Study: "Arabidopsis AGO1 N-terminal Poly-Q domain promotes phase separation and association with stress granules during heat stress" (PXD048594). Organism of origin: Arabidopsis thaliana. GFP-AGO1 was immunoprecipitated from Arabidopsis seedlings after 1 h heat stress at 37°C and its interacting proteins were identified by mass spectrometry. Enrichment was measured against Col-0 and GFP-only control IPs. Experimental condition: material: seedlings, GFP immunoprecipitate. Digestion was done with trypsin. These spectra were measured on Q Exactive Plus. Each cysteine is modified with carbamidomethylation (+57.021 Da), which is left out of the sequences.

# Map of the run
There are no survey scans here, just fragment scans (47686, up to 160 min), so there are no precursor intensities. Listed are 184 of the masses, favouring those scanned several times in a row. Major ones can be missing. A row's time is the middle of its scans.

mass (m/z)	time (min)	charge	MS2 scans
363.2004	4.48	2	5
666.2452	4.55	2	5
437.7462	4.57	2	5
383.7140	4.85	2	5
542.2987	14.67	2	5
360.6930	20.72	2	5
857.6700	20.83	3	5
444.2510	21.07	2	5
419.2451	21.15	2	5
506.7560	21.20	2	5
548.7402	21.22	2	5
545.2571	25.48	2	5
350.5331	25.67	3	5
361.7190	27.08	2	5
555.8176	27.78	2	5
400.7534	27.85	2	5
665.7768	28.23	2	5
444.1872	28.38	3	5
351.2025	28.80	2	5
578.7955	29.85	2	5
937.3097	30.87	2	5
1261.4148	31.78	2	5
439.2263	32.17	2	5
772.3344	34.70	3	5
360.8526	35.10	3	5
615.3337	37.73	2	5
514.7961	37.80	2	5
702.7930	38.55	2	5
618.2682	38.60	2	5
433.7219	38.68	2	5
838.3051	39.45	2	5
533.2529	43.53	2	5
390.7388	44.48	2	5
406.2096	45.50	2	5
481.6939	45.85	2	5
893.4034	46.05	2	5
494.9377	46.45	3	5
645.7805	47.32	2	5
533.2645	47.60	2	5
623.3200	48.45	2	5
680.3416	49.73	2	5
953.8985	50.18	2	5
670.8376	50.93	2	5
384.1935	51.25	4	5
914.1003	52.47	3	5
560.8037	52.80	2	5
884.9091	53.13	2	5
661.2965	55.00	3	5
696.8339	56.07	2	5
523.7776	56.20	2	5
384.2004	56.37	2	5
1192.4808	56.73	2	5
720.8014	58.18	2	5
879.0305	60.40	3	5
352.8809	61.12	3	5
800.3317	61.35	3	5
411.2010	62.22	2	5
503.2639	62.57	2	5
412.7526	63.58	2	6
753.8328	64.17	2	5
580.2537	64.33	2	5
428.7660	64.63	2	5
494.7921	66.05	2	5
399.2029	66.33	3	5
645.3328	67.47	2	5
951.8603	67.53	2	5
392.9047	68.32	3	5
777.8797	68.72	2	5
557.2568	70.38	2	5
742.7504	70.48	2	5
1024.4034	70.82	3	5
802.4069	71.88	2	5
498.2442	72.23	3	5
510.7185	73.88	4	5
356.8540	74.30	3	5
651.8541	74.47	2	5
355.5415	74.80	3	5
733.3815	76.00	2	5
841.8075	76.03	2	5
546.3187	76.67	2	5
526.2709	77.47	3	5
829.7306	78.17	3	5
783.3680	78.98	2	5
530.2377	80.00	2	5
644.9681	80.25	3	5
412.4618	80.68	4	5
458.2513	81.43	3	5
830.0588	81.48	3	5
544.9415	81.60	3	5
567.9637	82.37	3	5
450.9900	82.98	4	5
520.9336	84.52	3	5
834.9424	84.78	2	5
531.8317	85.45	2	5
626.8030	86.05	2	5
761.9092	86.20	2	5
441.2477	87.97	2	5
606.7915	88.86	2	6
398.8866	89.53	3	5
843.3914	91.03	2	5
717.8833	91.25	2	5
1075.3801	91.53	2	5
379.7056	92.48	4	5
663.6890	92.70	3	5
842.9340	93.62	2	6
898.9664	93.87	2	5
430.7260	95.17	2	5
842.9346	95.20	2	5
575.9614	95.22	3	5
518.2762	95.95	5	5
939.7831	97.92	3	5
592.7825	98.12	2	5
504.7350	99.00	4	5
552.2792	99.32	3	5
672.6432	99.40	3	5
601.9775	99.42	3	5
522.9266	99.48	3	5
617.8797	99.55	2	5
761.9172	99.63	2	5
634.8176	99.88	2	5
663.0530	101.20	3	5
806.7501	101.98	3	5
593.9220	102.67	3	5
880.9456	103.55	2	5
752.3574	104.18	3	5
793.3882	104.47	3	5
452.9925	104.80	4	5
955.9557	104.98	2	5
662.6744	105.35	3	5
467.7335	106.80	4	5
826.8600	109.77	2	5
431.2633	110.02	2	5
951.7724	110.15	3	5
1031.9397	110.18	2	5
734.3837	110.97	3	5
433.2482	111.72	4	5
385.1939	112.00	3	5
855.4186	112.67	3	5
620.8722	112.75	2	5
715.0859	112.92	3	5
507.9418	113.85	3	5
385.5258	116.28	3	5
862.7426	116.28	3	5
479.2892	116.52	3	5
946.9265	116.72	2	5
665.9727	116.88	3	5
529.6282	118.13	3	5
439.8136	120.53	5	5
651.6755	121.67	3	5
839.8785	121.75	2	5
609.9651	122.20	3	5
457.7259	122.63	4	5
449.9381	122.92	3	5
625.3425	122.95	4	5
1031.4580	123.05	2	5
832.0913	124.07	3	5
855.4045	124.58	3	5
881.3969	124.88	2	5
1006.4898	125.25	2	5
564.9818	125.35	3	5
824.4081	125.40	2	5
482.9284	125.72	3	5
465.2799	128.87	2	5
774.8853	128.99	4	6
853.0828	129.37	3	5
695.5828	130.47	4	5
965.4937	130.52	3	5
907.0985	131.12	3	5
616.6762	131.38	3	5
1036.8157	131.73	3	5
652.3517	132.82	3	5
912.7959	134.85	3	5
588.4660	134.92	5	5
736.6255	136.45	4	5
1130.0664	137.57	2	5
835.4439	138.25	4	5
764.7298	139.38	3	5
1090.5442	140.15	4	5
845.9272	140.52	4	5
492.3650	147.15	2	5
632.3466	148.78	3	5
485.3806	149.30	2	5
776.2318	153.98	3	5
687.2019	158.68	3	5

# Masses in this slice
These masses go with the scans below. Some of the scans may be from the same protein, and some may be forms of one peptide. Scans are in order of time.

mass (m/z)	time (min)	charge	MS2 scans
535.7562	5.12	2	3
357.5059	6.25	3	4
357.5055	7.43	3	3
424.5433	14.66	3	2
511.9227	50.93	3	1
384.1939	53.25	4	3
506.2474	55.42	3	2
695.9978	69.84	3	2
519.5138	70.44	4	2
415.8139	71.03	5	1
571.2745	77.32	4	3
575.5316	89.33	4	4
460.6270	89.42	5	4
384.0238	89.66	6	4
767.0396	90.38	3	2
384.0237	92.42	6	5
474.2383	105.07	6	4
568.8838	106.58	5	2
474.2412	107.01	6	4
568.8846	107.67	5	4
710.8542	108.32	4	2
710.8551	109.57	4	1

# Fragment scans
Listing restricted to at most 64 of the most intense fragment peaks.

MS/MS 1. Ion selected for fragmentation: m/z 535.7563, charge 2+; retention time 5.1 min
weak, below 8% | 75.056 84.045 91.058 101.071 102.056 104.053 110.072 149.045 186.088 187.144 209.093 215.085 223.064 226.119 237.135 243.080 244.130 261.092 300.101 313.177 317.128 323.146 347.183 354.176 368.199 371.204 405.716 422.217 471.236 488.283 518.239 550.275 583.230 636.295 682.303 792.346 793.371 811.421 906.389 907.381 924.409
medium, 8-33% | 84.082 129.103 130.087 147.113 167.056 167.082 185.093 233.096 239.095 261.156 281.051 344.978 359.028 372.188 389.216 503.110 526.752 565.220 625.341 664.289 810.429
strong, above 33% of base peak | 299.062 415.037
Assignments: immonium E-H2O = 84.045 | immonium K-NH3 = 84.082 | immonium Q = 101.071 | a1 = 102.056 | immonium M = 104.053 | immonium H = 110.072 | y1-H2O = 129.103 | y1-NH3 = 130.087 | y1 = 147.113 | a2 = 233.096 | b2-H2O = 243.080 | y2-NH3 = 244.130 | b2 = 261.092 | y2 = 261.156 | b3-H2O = 300.101 | y5(2+) = 313.177 | int. MGQ = 317.128 | int. GQH = 323.146 | y3-H2O = 371.204 | y3-NH3 = 372.188 | y3 = 389.216 | y7(2+) = 405.716 | int. GQHV = 422.217 | y8(2+) = 471.236 | y4 = 488.283 | p-H2O(2+) = 526.752 | b5-H2O = 565.220 | b5 = 583.230 | y5 = 625.341 | b6-H2O = 664.289 | b6 = 682.303 | b7-H2O = 792.346 | y7 = 810.429 | b8-H2O = 906.389 | b8-NH3 = 907.381 | b8 = 924.409
Plausible peptides:
1. EMGQHVQNK | 99%

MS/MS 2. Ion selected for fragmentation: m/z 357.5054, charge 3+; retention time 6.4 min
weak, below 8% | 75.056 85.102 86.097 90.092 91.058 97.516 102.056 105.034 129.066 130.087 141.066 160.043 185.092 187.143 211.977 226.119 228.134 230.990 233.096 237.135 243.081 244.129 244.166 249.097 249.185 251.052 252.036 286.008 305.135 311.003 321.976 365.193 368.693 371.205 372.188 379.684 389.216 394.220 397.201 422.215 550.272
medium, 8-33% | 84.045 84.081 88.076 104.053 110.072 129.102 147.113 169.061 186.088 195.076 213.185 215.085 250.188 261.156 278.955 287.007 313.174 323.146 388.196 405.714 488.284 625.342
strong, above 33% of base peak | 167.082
The same neutral mass as scan 1, in a different charge state. Shared peaks include that scan's y1, y2, y3, y4, y5, y5(2+) and y7(2+).
Assignments: immonium E-H2O = 84.045 | immonium K-NH3 = 84.081 | a1 = 102.056 | immonium M = 104.053 | immonium H = 110.072 | y1-H2O = 129.102 | y1-NH3 = 130.087 | y1 = 147.113 | a2 = 233.096 | b2-H2O = 243.081 | y2-NH3 = 244.129 | y2 = 261.156 | y5(2+) = 313.174 | int. GQH = 323.146 | int. QHV = 365.193 | y6-NH3(2+) = 368.693 | y3-H2O = 371.205 | y3-NH3 = 372.188 | y3 = 389.216 | y7-NH3(2+) = 397.201 | y7(2+) = 405.714 | int. GQHV = 422.215 | y4 = 488.284 | y5 = 625.342
Plausible peptides:
1. EMGQHVQNK | 99%

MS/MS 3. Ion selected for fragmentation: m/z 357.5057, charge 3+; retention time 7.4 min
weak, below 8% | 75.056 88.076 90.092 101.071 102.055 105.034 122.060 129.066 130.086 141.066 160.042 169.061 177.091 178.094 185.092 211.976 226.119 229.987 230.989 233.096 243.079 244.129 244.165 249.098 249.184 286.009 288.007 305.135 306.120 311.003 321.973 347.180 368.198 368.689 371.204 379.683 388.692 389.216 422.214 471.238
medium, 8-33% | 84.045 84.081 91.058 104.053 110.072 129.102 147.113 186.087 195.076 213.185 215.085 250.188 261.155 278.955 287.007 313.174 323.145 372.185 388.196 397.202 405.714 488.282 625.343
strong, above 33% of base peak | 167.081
The same precursor as scan 2. The peaks in common include scan 2's y1, y2, y3, y4, y5, y5(2+) and y7(2+).
Assignments: immonium E-H2O = 84.045 | immonium K-NH3 = 84.081 | immonium Q = 101.071 | a1 = 102.055 | immonium M = 104.053 | immonium H = 110.072 | y1-H2O = 129.102 | y1-NH3 = 130.086 | y1 = 147.113 | a2 = 233.096 | b2-H2O = 243.079 | y2-NH3 = 244.129 | y2 = 261.155 | y5(2+) = 313.174 | int. GQH = 323.145 | y6-NH3(2+) = 368.689 | y3-H2O = 371.204 | y3-NH3 = 372.185 | y3 = 389.216 | y7-NH3(2+) = 397.202 | y7(2+) = 405.714 | int. GQHV = 422.214 | y8(2+) = 471.238 | y4 = 488.282 | y5 = 625.343
Plausible peptides:
1. EMGQHVQNK | 99%

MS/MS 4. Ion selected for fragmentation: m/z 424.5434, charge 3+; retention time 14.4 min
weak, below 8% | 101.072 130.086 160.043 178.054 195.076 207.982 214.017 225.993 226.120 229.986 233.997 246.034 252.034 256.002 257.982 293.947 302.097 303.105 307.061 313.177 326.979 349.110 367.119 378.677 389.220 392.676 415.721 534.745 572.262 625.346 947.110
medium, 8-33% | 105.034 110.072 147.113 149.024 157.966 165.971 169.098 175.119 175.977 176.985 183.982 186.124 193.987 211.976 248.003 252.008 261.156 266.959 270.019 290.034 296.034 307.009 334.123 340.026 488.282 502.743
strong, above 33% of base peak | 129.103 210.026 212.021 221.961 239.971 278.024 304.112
Compared with scan 1, the neutral mass is about 201.11 Da heavier. Shared peaks include scan 1's y1, y2, y3, y4, y5 and y5(2+).
Assignments: immonium Q = 101.072 | immonium H = 110.072 | y1-H2O = 129.103 | y1-NH3 = 130.086 | y1 = 147.113 | b2-NH3 = 169.098 | b2 = 186.124 | y2 = 261.156 | y5(2+) = 313.177 | y3 = 389.220 | b7(2+) = 392.676 | y4 = 488.282 | y9-H2O(2+) = 534.745 | y5 = 625.346
Plausible peptides:
1. GKEM(+15.99)GQHVQNK | 90%

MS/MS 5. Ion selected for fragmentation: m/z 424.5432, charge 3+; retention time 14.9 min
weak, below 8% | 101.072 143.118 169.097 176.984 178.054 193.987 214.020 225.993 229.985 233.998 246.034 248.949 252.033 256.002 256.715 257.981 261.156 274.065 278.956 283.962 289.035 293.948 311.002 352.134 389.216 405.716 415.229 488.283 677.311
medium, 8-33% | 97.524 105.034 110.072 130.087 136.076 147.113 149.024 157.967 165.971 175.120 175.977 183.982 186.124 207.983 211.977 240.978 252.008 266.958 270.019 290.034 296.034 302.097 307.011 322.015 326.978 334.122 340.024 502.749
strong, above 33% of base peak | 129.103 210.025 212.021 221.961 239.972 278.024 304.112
The same precursor as scan 4. The peaks in common include scan 4's b2, y1, y2, y3 and y4.
Assignments: immonium Q = 101.072 | immonium H = 110.072 | y1-H2O = 129.103 | y1-NH3 = 130.087 | y1 = 147.113 | b2-NH3 = 169.097 | b2 = 186.124 | y2 = 261.156 | y3 = 389.216 | y7(2+) = 405.716 | y4 = 488.283
Plausible peptides:
1. GKEM(+15.99)GQHVQNK | 90%

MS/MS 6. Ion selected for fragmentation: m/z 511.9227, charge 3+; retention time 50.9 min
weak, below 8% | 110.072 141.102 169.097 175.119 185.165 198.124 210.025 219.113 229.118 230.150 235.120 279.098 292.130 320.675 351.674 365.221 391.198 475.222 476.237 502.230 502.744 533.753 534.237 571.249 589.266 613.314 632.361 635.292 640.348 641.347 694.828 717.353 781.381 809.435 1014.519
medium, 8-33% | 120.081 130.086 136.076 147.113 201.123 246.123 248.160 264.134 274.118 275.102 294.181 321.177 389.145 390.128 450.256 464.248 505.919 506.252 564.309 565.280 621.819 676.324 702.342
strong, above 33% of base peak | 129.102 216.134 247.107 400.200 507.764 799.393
Assignments: immonium H = 110.072 | y1-H2O = 129.102 | y1-NH3 = 130.086 | immonium Y = 136.076 | y1 = 147.113 | int. SK-H2O = 198.124 | int. IS = 201.123 | int. SK = 216.134 | int. DI = 229.118 | y2-H2O = 230.150 | int. PH = 235.120 | y2 = 248.160 | a2 = 264.134 | b2-H2O = 274.118 | b2-NH3 = 275.102 | int. YD = 279.098 | b2 = 292.130 | y6(2+) = 351.674 | b3-H2O = 389.145 | b3-NH3 = 390.128 | y7-H2O(2+) = 391.198 | y7(2+) = 400.200 | y4 = 450.256 | y8(2+) = 464.248 | b8-H2O(2+) = 476.237 | b4-H2O = 502.230 | p-H2O(3+) = 505.919 | p-NH3(3+) = 506.252 | y9(2+) = 507.764 | b9-H2O(2+) = 533.753 | y10(2+) = 564.309 | y5 = 565.280 | b5-H2O = 589.266 | y11(2+) = 621.819 | b11-NH3(2+) = 635.292 | y6 = 702.342 | b6-H2O = 717.353 | y7-H2O = 781.381 | y7 = 799.393 | y9 = 1014.519
Plausible peptides:
1. QYDISKPHDTTTK | 99%

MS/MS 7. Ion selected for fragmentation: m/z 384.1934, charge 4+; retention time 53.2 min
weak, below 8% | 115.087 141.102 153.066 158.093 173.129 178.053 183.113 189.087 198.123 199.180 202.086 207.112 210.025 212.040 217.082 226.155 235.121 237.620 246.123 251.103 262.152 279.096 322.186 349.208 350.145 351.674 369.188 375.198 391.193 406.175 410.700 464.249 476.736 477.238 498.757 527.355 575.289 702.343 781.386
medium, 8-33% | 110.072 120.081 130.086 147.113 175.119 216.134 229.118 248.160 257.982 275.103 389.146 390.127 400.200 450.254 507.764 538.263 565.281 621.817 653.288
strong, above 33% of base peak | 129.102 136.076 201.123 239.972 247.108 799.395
Same neutral mass as scan 6, in a different charge state, but 2 min later. Shared peaks include scan 6's y5, y6, y6(2+), y7, y7(2+), y8(2+), y9(2+) and y11(2+).
Assignments: immonium H = 110.072 | y1-H2O = 129.102 | y1-NH3 = 130.086 | immonium Y = 136.076 | y1 = 147.113 | y2 = 248.160 | b2-NH3 = 275.103 | y3 = 349.208 | int. PHD = 350.145 | y6(2+) = 351.674 | b3-H2O = 389.146 | b3-NH3 = 390.127 | y7-H2O(2+) = 391.193 | y7(2+) = 400.200 | y4 = 450.254 | y8(2+) = 464.249 | y9-H2O(2+) = 498.757 | y9(2+) = 507.764 | y5 = 565.281 | y11(2+) = 621.817 | int. PHDTTT = 653.288 | y6 = 702.343 | y7-H2O = 781.386 | y7 = 799.395
Plausible peptides:
1. QYDISKPHDTTTK | 99%

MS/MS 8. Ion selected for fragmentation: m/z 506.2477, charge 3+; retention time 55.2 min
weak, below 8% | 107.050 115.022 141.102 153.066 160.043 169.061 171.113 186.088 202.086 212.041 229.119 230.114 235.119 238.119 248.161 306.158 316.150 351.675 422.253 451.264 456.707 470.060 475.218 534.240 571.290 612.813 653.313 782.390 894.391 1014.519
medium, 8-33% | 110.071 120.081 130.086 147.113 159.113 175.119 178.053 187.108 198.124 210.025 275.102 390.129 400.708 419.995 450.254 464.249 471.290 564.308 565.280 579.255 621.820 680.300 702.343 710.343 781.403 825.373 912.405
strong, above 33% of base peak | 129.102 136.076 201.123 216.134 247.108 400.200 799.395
Compared with scan 7, the neutral mass is about 17.02 Da lighter. Shared peaks include that scan's y4, y5, y6, y6(2+), y7, y7(2+), y8(2+) and y11(2+).
Assignments: immonium H = 110.071 | y1-H2O = 129.102 | y1-NH3 = 130.086 | immonium Y = 136.076 | y1 = 147.113 | int. SK-H2O = 198.124 | int. IS = 201.123 | int. SK = 216.134 | int. DI = 229.119 | int. PH = 235.119 | a2 = 247.108 | y2 = 248.161 | b2 = 275.102 | int. DIS = 316.150 | y6(2+) = 351.675 | b3 = 390.129 | y7(2+) = 400.200 | y4 = 450.254 | y8(2+) = 464.249 | b9(2+) = 534.240 | y10(2+) = 564.308 | y5 = 565.280 | y11-H2O(2+) = 612.813 | y11(2+) = 621.820 | y6 = 702.343 | y7 = 799.395 | y9 = 1014.519
Plausible peptides:
1. (-17.03)-QYDISKPHDTTTK | 99%

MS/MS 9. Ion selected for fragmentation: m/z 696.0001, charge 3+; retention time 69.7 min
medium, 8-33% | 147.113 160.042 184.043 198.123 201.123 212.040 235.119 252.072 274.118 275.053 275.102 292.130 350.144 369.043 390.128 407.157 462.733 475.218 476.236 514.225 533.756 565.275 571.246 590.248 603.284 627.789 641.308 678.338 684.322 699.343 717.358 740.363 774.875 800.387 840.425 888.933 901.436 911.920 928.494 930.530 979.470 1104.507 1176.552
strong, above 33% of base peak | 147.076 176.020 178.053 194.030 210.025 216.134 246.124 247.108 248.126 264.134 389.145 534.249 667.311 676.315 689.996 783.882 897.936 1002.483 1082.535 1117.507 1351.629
Compared with scan 6, the neutral mass is about 552.23 Da heavier. Recurring here: scan 6's b2. Shifted by that mass, divided by the ion's charge: scan 6's y1 to 699.343 (y6 here), y2 to 800.387 (y7 here), y4 to 1002.483 (y9 here), y5 to 1117.507 (y10 here), y6(2+) to 627.789 (y11(2+) here).
Assignments: y1 = 147.076 | int. SK-H2O = 198.123 | int. IS = 201.123 | int. SK = 216.134 | int. PH = 235.119 | y2 = 248.126 | a2 = 264.134 | b2-H2O = 274.118 | b2-NH3 = 275.102 | b2 = 292.130 | int. PHD = 350.144 | b3-H2O = 389.145 | b3-NH3 = 390.128 | b3 = 407.157 | b8-H2O(2+) = 476.236 | y4 = 514.225 | b9-H2O(2+) = 533.756 | b9-NH3(2+) = 534.249 | y5 = 571.246 | b5-NH3 = 590.248 | y11(2+) = 627.789 | y12-H2O(2+) = 667.311 | y12(2+) = 676.315 | p-H2O(3+) = 689.996 | y6 = 699.343 | b6-H2O = 717.358 | y13(2+) = 740.363 | y14-H2O(2+) = 774.875 | y14(2+) = 783.882 | y7 = 800.387 | y15(2+) = 840.425 | y16-H2O(2+) = 888.933 | y16(2+) = 897.936 | y8 = 901.436 | y17(2+) = 979.470 | y9 = 1002.483 | y10 = 1117.507 | y12 = 1351.629
Plausible peptides:
1. QYDISKPHDTTTKGHETQ | 99%

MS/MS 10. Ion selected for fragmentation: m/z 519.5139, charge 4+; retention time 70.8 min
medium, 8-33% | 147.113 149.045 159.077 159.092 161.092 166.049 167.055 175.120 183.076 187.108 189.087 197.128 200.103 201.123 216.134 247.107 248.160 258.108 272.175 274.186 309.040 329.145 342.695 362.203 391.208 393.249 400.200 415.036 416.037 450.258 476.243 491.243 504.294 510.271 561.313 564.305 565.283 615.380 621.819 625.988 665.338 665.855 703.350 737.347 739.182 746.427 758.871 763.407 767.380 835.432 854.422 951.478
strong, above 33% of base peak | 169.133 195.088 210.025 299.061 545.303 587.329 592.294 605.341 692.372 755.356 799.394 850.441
Compared with scan 6, this peptide measures about 541.28 Da heavier. Shared peaks include scan 6's y1, y2, y4, y5, y7, y7(2+), y10(2+) and y11(2+).
Assignments: y1 = 147.113 | b2-NH3 = 183.076 | b2 = 200.103 | y2 = 248.160 | y7(2+) = 400.200 | y4 = 450.258 | y10(2+) = 564.305 | y5 = 565.283 | y11(2+) = 621.819 | y16(3+) = 625.988 | y12(2+) = 703.350 | y13-NH3(2+) = 758.871 | y13(2+) = 767.380 | y7 = 799.394
Plausible peptides:
1. AQDVKQYDISKPHDTTTK | 99%

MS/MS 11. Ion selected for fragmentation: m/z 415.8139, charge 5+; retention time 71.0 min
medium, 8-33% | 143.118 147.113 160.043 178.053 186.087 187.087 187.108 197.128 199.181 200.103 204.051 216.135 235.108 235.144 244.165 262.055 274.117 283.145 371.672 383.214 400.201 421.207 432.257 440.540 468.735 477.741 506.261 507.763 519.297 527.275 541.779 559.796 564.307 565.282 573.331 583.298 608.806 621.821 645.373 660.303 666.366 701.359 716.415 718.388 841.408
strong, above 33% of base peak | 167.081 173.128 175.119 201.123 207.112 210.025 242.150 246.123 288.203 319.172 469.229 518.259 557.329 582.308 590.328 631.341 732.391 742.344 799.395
The same neutral mass as scan 10, in a different charge state and at about the same time. Recurring here: scan 10's b2, y1, y5, y7, y7(2+), y10(2+) and y11(2+).
Assignments: y1 = 147.113 | b2 = 200.103 | y5(2+) = 283.145 | y7(2+) = 400.201 | y9(2+) = 507.763 | y10(2+) = 564.307 | y5 = 565.282 | y11(2+) = 621.821 | y7 = 799.395
Plausible peptides:
1. AQDVKQYDISKPHDTTTK | 90%

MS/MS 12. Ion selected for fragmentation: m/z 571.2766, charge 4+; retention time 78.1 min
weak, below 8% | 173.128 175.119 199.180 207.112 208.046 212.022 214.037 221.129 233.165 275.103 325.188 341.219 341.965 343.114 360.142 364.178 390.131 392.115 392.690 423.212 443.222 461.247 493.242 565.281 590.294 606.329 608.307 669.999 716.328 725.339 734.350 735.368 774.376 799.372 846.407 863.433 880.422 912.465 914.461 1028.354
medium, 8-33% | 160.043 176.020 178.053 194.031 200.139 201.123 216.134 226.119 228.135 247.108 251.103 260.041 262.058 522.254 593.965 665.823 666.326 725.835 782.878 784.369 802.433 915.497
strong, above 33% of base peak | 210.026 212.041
Compared with scan 8, this peptide measures about 765.36 Da heavier. The peaks in common include scan 8's b2 and b3. Moved by the same mass, divided by the ion's charge: that scan's y1 to 912.465 (y8 here), y6(2+) to 734.350 (y13(2+) here), y7(2+) to 782.878 (y14(2+) here).
Assignments: y1 = 175.119 | a2 = 247.108 | b2 = 275.103 | y6(2+) = 364.178 | b3 = 390.131 | y7(2+) = 392.690 | y4 = 461.247 | y14(3+) = 522.254 | y5 = 590.294 | y16(3+) = 593.965 | y11(2+) = 608.307 | y12(2+) = 665.823 | y12(2+)+i = 666.326 | y18(3+) = 669.999 | y13-H2O(2+) = 725.339 | y13-NH3(2+) = 725.835 | y13(2+) = 734.350 | y14(2+) = 782.878 | y7 = 784.369 | y8 = 912.465
Plausible peptides:
1. (-17.03)-QYDISKPHDTTTKGHETQGR | 99%
Probable second peptide in the scan: DYQELMNTK (2+), giving y4 = 493.242 | y5 = 606.329 | y6 = 735.368 | y7 = 863.433

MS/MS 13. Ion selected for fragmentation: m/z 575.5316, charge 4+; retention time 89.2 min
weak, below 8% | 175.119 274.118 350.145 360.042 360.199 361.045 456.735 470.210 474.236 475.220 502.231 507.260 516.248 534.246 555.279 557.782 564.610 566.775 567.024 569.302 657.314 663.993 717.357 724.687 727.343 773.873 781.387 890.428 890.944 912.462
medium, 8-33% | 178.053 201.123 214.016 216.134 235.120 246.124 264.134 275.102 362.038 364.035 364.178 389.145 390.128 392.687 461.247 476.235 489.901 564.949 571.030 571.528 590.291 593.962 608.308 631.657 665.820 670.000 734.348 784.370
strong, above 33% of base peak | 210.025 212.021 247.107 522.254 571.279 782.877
Against scan 12, this peptide measures about 17.02 Da heavier. The peaks in common include scan 12's y8, y11(2+), y12(2+), y13(2+), y14(2+), y14(3+), y16(3+) and y18(3+).
Assignments: y1 = 175.119 | int. IS = 201.123 | int. SK = 216.134 | int. PH = 235.120 | a2 = 264.134 | b2-H2O = 274.118 | b2-NH3 = 275.102 | int. PHD = 350.145 | y3 = 360.199 | y6(2+) = 364.178 | b3-H2O = 389.145 | b3-NH3 = 390.128 | y7(2+) = 392.687 | y8(2+) = 456.735 | y4 = 461.247 | b8-H2O(2+) = 476.235 | y13(3+) = 489.901 | b4-H2O = 502.231 | y9(2+) = 507.260 | y14(3+) = 522.254 | b9-NH3(2+) = 534.246 | y10(2+) = 557.782 | y15(3+) = 564.949 | p-H2O(4+) = 571.030 | p-NH3(4+) = 571.279 | p-NH3(4+)+i = 571.528 | y5 = 590.291 | y16(3+) = 593.962 | y11(2+) = 608.308 | y17(3+) = 631.657 | y12-NH3(2+) = 657.314 | y12(2+) = 665.820 | y18(3+) = 670.000 | b6-H2O = 717.357 | y6 = 727.343 | y13(2+) = 734.348 | y14-H2O(2+) = 773.873 | y14(2+) = 782.877 | y7 = 784.370 | y8 = 912.462
Plausible peptides:
1. QYDISKPHDTTTKGHETQGR | 99%

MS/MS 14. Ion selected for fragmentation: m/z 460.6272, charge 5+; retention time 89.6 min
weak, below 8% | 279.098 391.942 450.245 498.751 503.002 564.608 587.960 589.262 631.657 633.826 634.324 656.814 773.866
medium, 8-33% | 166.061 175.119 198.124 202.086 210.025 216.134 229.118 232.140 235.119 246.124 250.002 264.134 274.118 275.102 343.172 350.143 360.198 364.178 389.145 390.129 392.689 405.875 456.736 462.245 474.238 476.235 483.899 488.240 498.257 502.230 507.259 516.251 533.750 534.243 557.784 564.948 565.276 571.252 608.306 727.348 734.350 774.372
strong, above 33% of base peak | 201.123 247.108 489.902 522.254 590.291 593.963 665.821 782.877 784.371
Same neutral mass as scan 13, in a different charge state and at about the same time. Recurring here: that scan's y12(2+), y13(2+), y13(3+), y14(2+), y14(3+), y15(3+), y16(3+) and y17(3+).
Assignments: y1 = 175.119 | int. SK-H2O = 198.124 | int. IS = 201.123 | int. SK = 216.134 | int. DI = 229.118 | y2 = 232.140 | int. PH = 235.119 | a2 = 264.134 | b2-H2O = 274.118 | b2-NH3 = 275.102 | int. YD = 279.098 | y3-NH3 = 343.172 | int. PHD = 350.143 | y3 = 360.198 | y6(2+) = 364.178 | b3-H2O = 389.145 | b3-NH3 = 390.129 | y7(2+) = 392.689 | y11(3+) = 405.875 | int. SKPH = 450.245 | y8(2+) = 456.736 | b8-H2O(2+) = 476.235 | y13(3+) = 489.902 | y9-H2O(2+) = 498.257 | y9-NH3(2+) = 498.751 | b4-H2O = 502.230 | y9(2+) = 507.259 | y14(3+) = 522.254 | b9-H2O(2+) = 533.750 | b9-NH3(2+) = 534.243 | y10(2+) = 557.784 | y15(3+) = 564.948 | b5-H2O = 589.262 | y5 = 590.291 | y16(3+) = 593.963 | y11(2+) = 608.306 | y17(3+) = 631.657 | y12-H2O(2+) = 656.814 | y12(2+) = 665.821 | y6 = 727.348 | y13(2+) = 734.350 | y14-H2O(2+) = 773.866 | y14-H2O(2+)+i = 774.372 | y14(2+) = 782.877 | y7 = 784.371
Plausible peptides:
1. QYDISKPHDTTTKGHETQGR | 99%

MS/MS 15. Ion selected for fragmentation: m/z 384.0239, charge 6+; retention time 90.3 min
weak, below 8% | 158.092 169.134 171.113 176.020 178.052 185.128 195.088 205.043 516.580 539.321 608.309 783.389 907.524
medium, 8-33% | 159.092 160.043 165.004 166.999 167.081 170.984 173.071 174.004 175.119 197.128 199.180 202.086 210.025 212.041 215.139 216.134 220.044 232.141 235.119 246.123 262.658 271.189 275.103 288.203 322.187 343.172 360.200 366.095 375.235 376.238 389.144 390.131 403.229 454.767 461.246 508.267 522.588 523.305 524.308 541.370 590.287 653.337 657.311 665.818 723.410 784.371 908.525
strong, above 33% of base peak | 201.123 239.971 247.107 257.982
The same neutral mass as scan 14, at another charge. Shared peaks include scan 14's y1, y2, y3, y5, y7, y11(2+) and y12(2+).
Assignments: y1-NH3 = 158.092 | y1 = 175.119 | y2 = 232.141 | b2-NH3 = 275.103 | y3-NH3 = 343.172 | y3 = 360.200 | b3-H2O = 389.144 | b3-NH3 = 390.131 | y4 = 461.246 | y5 = 590.287 | y11(2+) = 608.309 | y12-NH3(2+) = 657.311 | y12(2+) = 665.818 | y7 = 784.371
Plausible peptides:
1. QYDISKPHDTTTKGHETQGR | 90%

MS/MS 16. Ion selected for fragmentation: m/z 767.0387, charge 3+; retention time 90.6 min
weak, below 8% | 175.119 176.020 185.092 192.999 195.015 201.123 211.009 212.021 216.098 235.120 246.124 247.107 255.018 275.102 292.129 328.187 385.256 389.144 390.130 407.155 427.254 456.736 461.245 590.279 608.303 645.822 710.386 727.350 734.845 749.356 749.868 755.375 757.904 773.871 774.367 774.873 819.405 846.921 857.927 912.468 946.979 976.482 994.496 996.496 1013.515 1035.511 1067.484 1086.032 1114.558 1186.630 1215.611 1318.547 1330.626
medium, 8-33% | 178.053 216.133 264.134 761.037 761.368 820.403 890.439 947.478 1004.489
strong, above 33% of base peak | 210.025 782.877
Same neutral mass as scan 13, in a different charge state. Recurring here: that scan's y1, y4, y5, y6, y8, y8(2+), y11(2+) and y14(2+).
Assignments: y1 = 175.119 | int. IS = 201.123 | int. SK = 216.133 | int. PH = 235.120 | a2 = 264.134 | b2-NH3 = 275.102 | b2 = 292.129 | b3-H2O = 389.144 | b3-NH3 = 390.130 | b3 = 407.155 | y8(2+) = 456.736 | y4 = 461.245 | y5 = 590.279 | y11(2+) = 608.303 | y6 = 727.350 | b13-H2O(2+) = 749.356 | b13-NH3(2+) = 749.868 | p-H2O(3+) = 761.037 | p-NH3(3+) = 761.368 | y14-H2O(2+) = 773.871 | y14-NH3(2+) = 774.367 | y14-NH3(2+)+i = 774.873 | y14(2+) = 782.877 | y15(2+) = 846.921 | y16(2+) = 890.439 | y8 = 912.468 | y17(2+) = 946.979 | y17(2+)+i = 947.478 | y9-NH3 = 996.496 | y18(2+) = 1004.489 | y9 = 1013.515 | b9-NH3 = 1067.484 | y19(2+) = 1086.032 | y10 = 1114.558 | y11 = 1215.611 | y12 = 1330.626
Plausible peptides:
1. QYDISKPHDTTTKGHETQGR | 99%

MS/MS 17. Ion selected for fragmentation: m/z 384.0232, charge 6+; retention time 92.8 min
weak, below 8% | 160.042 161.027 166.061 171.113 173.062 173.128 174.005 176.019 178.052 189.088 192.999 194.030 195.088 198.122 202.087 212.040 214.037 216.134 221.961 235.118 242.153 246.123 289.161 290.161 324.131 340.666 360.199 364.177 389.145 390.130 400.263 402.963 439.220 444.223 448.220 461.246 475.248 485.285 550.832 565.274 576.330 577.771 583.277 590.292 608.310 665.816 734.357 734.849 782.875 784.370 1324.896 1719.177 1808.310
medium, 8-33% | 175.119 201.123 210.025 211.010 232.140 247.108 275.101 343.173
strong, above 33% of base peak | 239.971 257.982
Same neutral mass as scan 16, at another charge, but 2 min later. Recurring here: that scan's y1, y4, y5, y11(2+) and y14(2+).
Assignments: y1 = 175.119 | y2 = 232.140 | b2-NH3 = 275.101 | int. GHE = 324.131 | y3-NH3 = 343.173 | y3 = 360.199 | y6(2+) = 364.177 | b3-H2O = 389.145 | b3-NH3 = 390.130 | y8-NH3(2+) = 448.220 | y4 = 461.246 | y5 = 590.292 | y11(2+) = 608.310 | y12(2+) = 665.816 | y13(2+) = 734.357 | y14(2+) = 782.875 | y7 = 784.370
Plausible peptides:
1. QYDISKPHDTTTKGHETQGR | 99%

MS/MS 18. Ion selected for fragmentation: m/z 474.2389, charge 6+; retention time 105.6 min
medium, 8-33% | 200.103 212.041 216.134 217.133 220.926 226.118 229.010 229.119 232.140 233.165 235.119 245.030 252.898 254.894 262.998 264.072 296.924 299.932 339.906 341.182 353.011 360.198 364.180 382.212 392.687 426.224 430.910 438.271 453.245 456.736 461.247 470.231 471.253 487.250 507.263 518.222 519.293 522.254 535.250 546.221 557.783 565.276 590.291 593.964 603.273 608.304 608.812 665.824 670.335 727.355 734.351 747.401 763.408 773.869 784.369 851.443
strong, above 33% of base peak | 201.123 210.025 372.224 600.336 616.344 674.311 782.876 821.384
Against scan 15, the neutral mass is about 541.29 Da heavier. Shared peaks include that scan's y2, y3, y4, y5, y7, y11(2+) and y12(2+).
Assignments: b2 = 200.103 | y2 = 232.140 | y3 = 360.198 | y6(2+) = 364.180 | y7(2+) = 392.687 | b11(3+) = 426.224 | y8(2+) = 456.736 | y4 = 461.247 | int. QDVK = 471.253 | y9(2+) = 507.263 | int. VKQY = 519.293 | y14(3+) = 522.254 | int. KQYD = 535.250 | y10(2+) = 557.783 | y5 = 590.291 | y16(3+) = 593.964 | y11(2+) = 608.304 | y12(2+) = 665.824 | y6 = 727.355 | y13(2+) = 734.351 | y14-H2O(2+) = 773.869 | y14(2+) = 782.876 | y7 = 784.369
Plausible peptides:
1. AQDVKQYDISKPHDTTTKGHETQGR | 99%

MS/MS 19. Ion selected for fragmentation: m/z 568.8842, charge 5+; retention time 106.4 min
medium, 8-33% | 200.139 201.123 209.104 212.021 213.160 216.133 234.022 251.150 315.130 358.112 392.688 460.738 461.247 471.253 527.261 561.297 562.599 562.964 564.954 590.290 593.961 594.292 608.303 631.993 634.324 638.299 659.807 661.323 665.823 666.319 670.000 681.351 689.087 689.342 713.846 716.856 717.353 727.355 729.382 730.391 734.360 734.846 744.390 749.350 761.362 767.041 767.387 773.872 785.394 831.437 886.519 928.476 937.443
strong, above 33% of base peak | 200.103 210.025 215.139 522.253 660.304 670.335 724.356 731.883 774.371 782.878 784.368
Same neutral mass as scan 18, in a different charge state. Shared peaks include that scan's y7, y7(2+), y11(2+), y12(2+), y13(2+), y14(2+), y14(3+) and y16(3+).
Assignments: b2 = 200.103 | b3 = 315.130 | y7(2+) = 392.688 | y4 = 461.247 | int. QDVK = 471.253 | y14(3+) = 522.253 | y15(3+) = 564.954 | y5 = 590.290 | y16(3+) = 593.961 | y16(3+)+i = 594.292 | y11(2+) = 608.303 | y12(2+) = 665.823 | y12(2+)+i = 666.319 | y18(3+) = 670.000 | y19(3+) = 724.356 | y6 = 727.355 | y13(2+) = 734.360 | y20(3+) = 767.041 | y14-H2O(2+) = 773.872 | y14-NH3(2+) = 774.371 | y14(2+) = 782.878 | y7 = 784.368
Plausible peptides:
1. AQDVKQYDISKPHDTTTKGHETQGR | 99%

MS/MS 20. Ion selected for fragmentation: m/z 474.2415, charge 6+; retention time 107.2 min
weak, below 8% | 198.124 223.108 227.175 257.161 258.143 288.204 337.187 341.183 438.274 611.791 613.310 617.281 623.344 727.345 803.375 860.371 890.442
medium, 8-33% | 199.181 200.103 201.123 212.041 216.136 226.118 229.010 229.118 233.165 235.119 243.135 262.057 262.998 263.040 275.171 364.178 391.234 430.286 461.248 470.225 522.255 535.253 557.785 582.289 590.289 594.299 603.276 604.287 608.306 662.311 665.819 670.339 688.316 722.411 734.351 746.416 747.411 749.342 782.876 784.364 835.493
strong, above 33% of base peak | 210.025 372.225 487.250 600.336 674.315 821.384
Same precursor as scan 18, but 2 min later. The peaks in common include scan 18's y6(2+), y7, y10(2+), y11(2+), y12(2+), y13(2+), y14(2+) and y14(3+).
Assignments: b2 = 200.103 | y6(2+) = 364.178 | y4 = 461.248 | y14(3+) = 522.255 | y10(2+) = 557.785 | y5 = 590.289 | y11(2+) = 608.306 | y12(2+) = 665.819 | y6 = 727.345 | y13(2+) = 734.351 | y14(2+) = 782.876 | y7 = 784.364 | y16(2+) = 890.442
Plausible peptides:
1. AQDVKQYDISKPHDTTTKGHETQGR | 90%

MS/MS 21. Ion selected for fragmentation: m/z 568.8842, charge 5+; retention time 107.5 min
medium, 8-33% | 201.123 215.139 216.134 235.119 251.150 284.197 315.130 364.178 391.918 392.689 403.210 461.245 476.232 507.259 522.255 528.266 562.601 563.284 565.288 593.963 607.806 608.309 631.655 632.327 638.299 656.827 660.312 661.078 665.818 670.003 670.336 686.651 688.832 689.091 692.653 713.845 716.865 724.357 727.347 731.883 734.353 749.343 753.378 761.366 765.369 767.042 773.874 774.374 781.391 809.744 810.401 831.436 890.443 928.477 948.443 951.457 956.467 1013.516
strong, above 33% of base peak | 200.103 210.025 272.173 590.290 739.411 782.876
The same precursor as scan 19. Recurring here: that scan's y12(2+), y13(2+), y14(2+), y14(3+), y16(3+), y18(3+), y19(3+) and y20(3+).
Assignments: b2 = 200.103 | int. IS = 201.123 | int. SK = 216.134 | int. PH = 235.119 | b3 = 315.130 | y6(2+) = 364.178 | y7(2+) = 392.689 | y4 = 461.245 | y9(2+) = 507.259 | y14(3+) = 522.255 | p-H2O(5+) = 565.288 | y5 = 590.290 | y16(3+) = 593.963 | y11(2+) = 608.309 | y17(3+) = 631.655 | y12(2+) = 665.818 | y18(3+) = 670.003 | y18(3+)+i = 670.336 | y19(3+) = 724.357 | y6 = 727.347 | y13(2+) = 734.353 | y20(3+) = 767.042 | y14-H2O(2+) = 773.874 | y14-NH3(2+) = 774.374 | y14(2+) = 782.876 | y21(3+) = 809.744 | y16(2+) = 890.443 | b8 = 948.443 | b17-NH3(2+) = 956.467 | y9 = 1013.516
Plausible peptides:
1. AQDVKQYDISKPHDTTTKGHETQGR | 99%

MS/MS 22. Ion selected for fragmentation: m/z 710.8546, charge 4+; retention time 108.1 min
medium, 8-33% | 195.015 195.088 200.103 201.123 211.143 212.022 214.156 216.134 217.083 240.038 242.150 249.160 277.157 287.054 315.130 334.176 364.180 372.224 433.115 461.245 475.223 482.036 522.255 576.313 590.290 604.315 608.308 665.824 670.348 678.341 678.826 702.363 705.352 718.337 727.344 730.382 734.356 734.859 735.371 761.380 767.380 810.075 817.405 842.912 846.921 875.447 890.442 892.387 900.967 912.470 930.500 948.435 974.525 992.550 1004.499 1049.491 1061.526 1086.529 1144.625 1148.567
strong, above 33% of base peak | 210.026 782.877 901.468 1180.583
Same neutral mass as scan 18, at another charge, but 3 min later. Recurring here: scan 18's y5, y6, y6(2+), y11(2+), y12(2+), y13(2+), y14(2+) and y14(3+).
Assignments: b2 = 200.103 | b3 = 315.130 | y6(2+) = 364.180 | y4 = 461.245 | y14(3+) = 522.255 | y5 = 590.290 | y11(2+) = 608.308 | y12(2+) = 665.824 | b6 = 670.348 | b12-H2O(2+) = 678.341 | b19(3+) = 705.352 | y6 = 727.344 | y13(2+) = 734.356 | y13(2+)+i = 734.859 | y14(2+) = 782.877 | y15(2+) = 846.921 | y16(2+) = 890.442 | y8 = 912.470 | b8 = 948.435 | y18(2+) = 1004.499 | b9 = 1061.526 | b10 = 1148.567
Plausible peptides:
1. AQDVKQYDISKPHDTTTKGHETQGR | 99%

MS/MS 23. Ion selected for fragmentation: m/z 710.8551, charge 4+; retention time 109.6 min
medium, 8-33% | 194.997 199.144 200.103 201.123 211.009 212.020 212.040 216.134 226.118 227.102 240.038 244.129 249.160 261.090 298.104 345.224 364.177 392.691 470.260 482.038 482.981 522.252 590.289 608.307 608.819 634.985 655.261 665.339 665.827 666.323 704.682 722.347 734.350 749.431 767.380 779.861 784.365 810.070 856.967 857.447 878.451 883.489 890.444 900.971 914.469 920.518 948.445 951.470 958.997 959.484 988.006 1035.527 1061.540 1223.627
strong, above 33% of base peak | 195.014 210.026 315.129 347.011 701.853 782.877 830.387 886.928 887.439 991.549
The same neutral mass as scan 18, at another charge, but 4 min later. Recurring here: scan 18's y6(2+), y7, y7(2+), y11(2+), y12(2+), y13(2+), y14(2+) and y14(3+).
Assignments: b2 = 200.103 | b3-NH3 = 298.104 | b3 = 315.129 | y6(2+) = 364.177 | y7(2+) = 392.691 | y14(3+) = 522.252 | y5 = 590.289 | y11(2+) = 608.307 | y12(2+) = 665.827 | y12(2+)+i = 666.323 | y13(2+) = 734.350 | y14(2+) = 782.877 | y7 = 784.365 | y16(2+) = 890.444 | b8 = 948.445 | b9 = 1061.540
Plausible peptides:
1. AQDVKQYDISKPHDTTTKGHETQGR | 90%

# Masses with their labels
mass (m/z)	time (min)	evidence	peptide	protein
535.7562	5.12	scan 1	EMGQHVQNK	At5g40420
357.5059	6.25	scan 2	EMGQHVQNK	At5g40420
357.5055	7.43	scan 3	EMGQHVQNK	At5g40420
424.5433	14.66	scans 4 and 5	GKEM(+15.99)GQHVQNK	At5g40420
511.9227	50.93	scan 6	QYDISKPHDTTTK	At5g40420
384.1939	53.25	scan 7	QYDISKPHDTTTK	At5g40420
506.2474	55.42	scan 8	(-17.03)-QYDISKPHDTTTK	At5g40420
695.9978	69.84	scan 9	QYDISKPHDTTTKGHETQ	At5g40420
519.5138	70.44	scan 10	AQDVKQYDISKPHDTTTK	At5g40420
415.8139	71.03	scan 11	AQDVKQYDISKPHDTTTK	At5g40420
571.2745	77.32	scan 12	(-17.03)-QYDISKPHDTTTKGHETQGR	At5g40420
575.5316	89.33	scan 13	QYDISKPHDTTTKGHETQGR	At5g40420
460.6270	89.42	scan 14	QYDISKPHDTTTKGHETQGR	At5g40420
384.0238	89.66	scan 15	QYDISKPHDTTTKGHETQGR	At5g40420
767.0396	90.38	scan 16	QYDISKPHDTTTKGHETQGR	At5g40420
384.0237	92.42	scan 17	QYDISKPHDTTTKGHETQGR	At5g40420
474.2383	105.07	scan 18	AQDVKQYDISKPHDTTTKGHETQGR	At5g40420
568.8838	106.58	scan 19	AQDVKQYDISKPHDTTTKGHETQGR	At5g40420
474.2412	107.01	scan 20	AQDVKQYDISKPHDTTTKGHETQGR	At5g40420
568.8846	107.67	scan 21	AQDVKQYDISKPHDTTTKGHETQGR	At5g40420
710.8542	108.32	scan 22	AQDVKQYDISKPHDTTTKGHETQGR	At5g40420
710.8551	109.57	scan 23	AQDVKQYDISKPHDTTTKGHETQGR	At5g40420

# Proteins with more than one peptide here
- Scans 1, 2, 3, 4, 5, 6, 7, 8, 9, 10, 11, 12, 13, 14, 15, 16, 17, 18, 19, 20, 21, 22 and 23: 7 peptides of Oleosin 21.2 kDa (At5g40420, Q39165). These scans cover residues 160-195 of its 199 residues.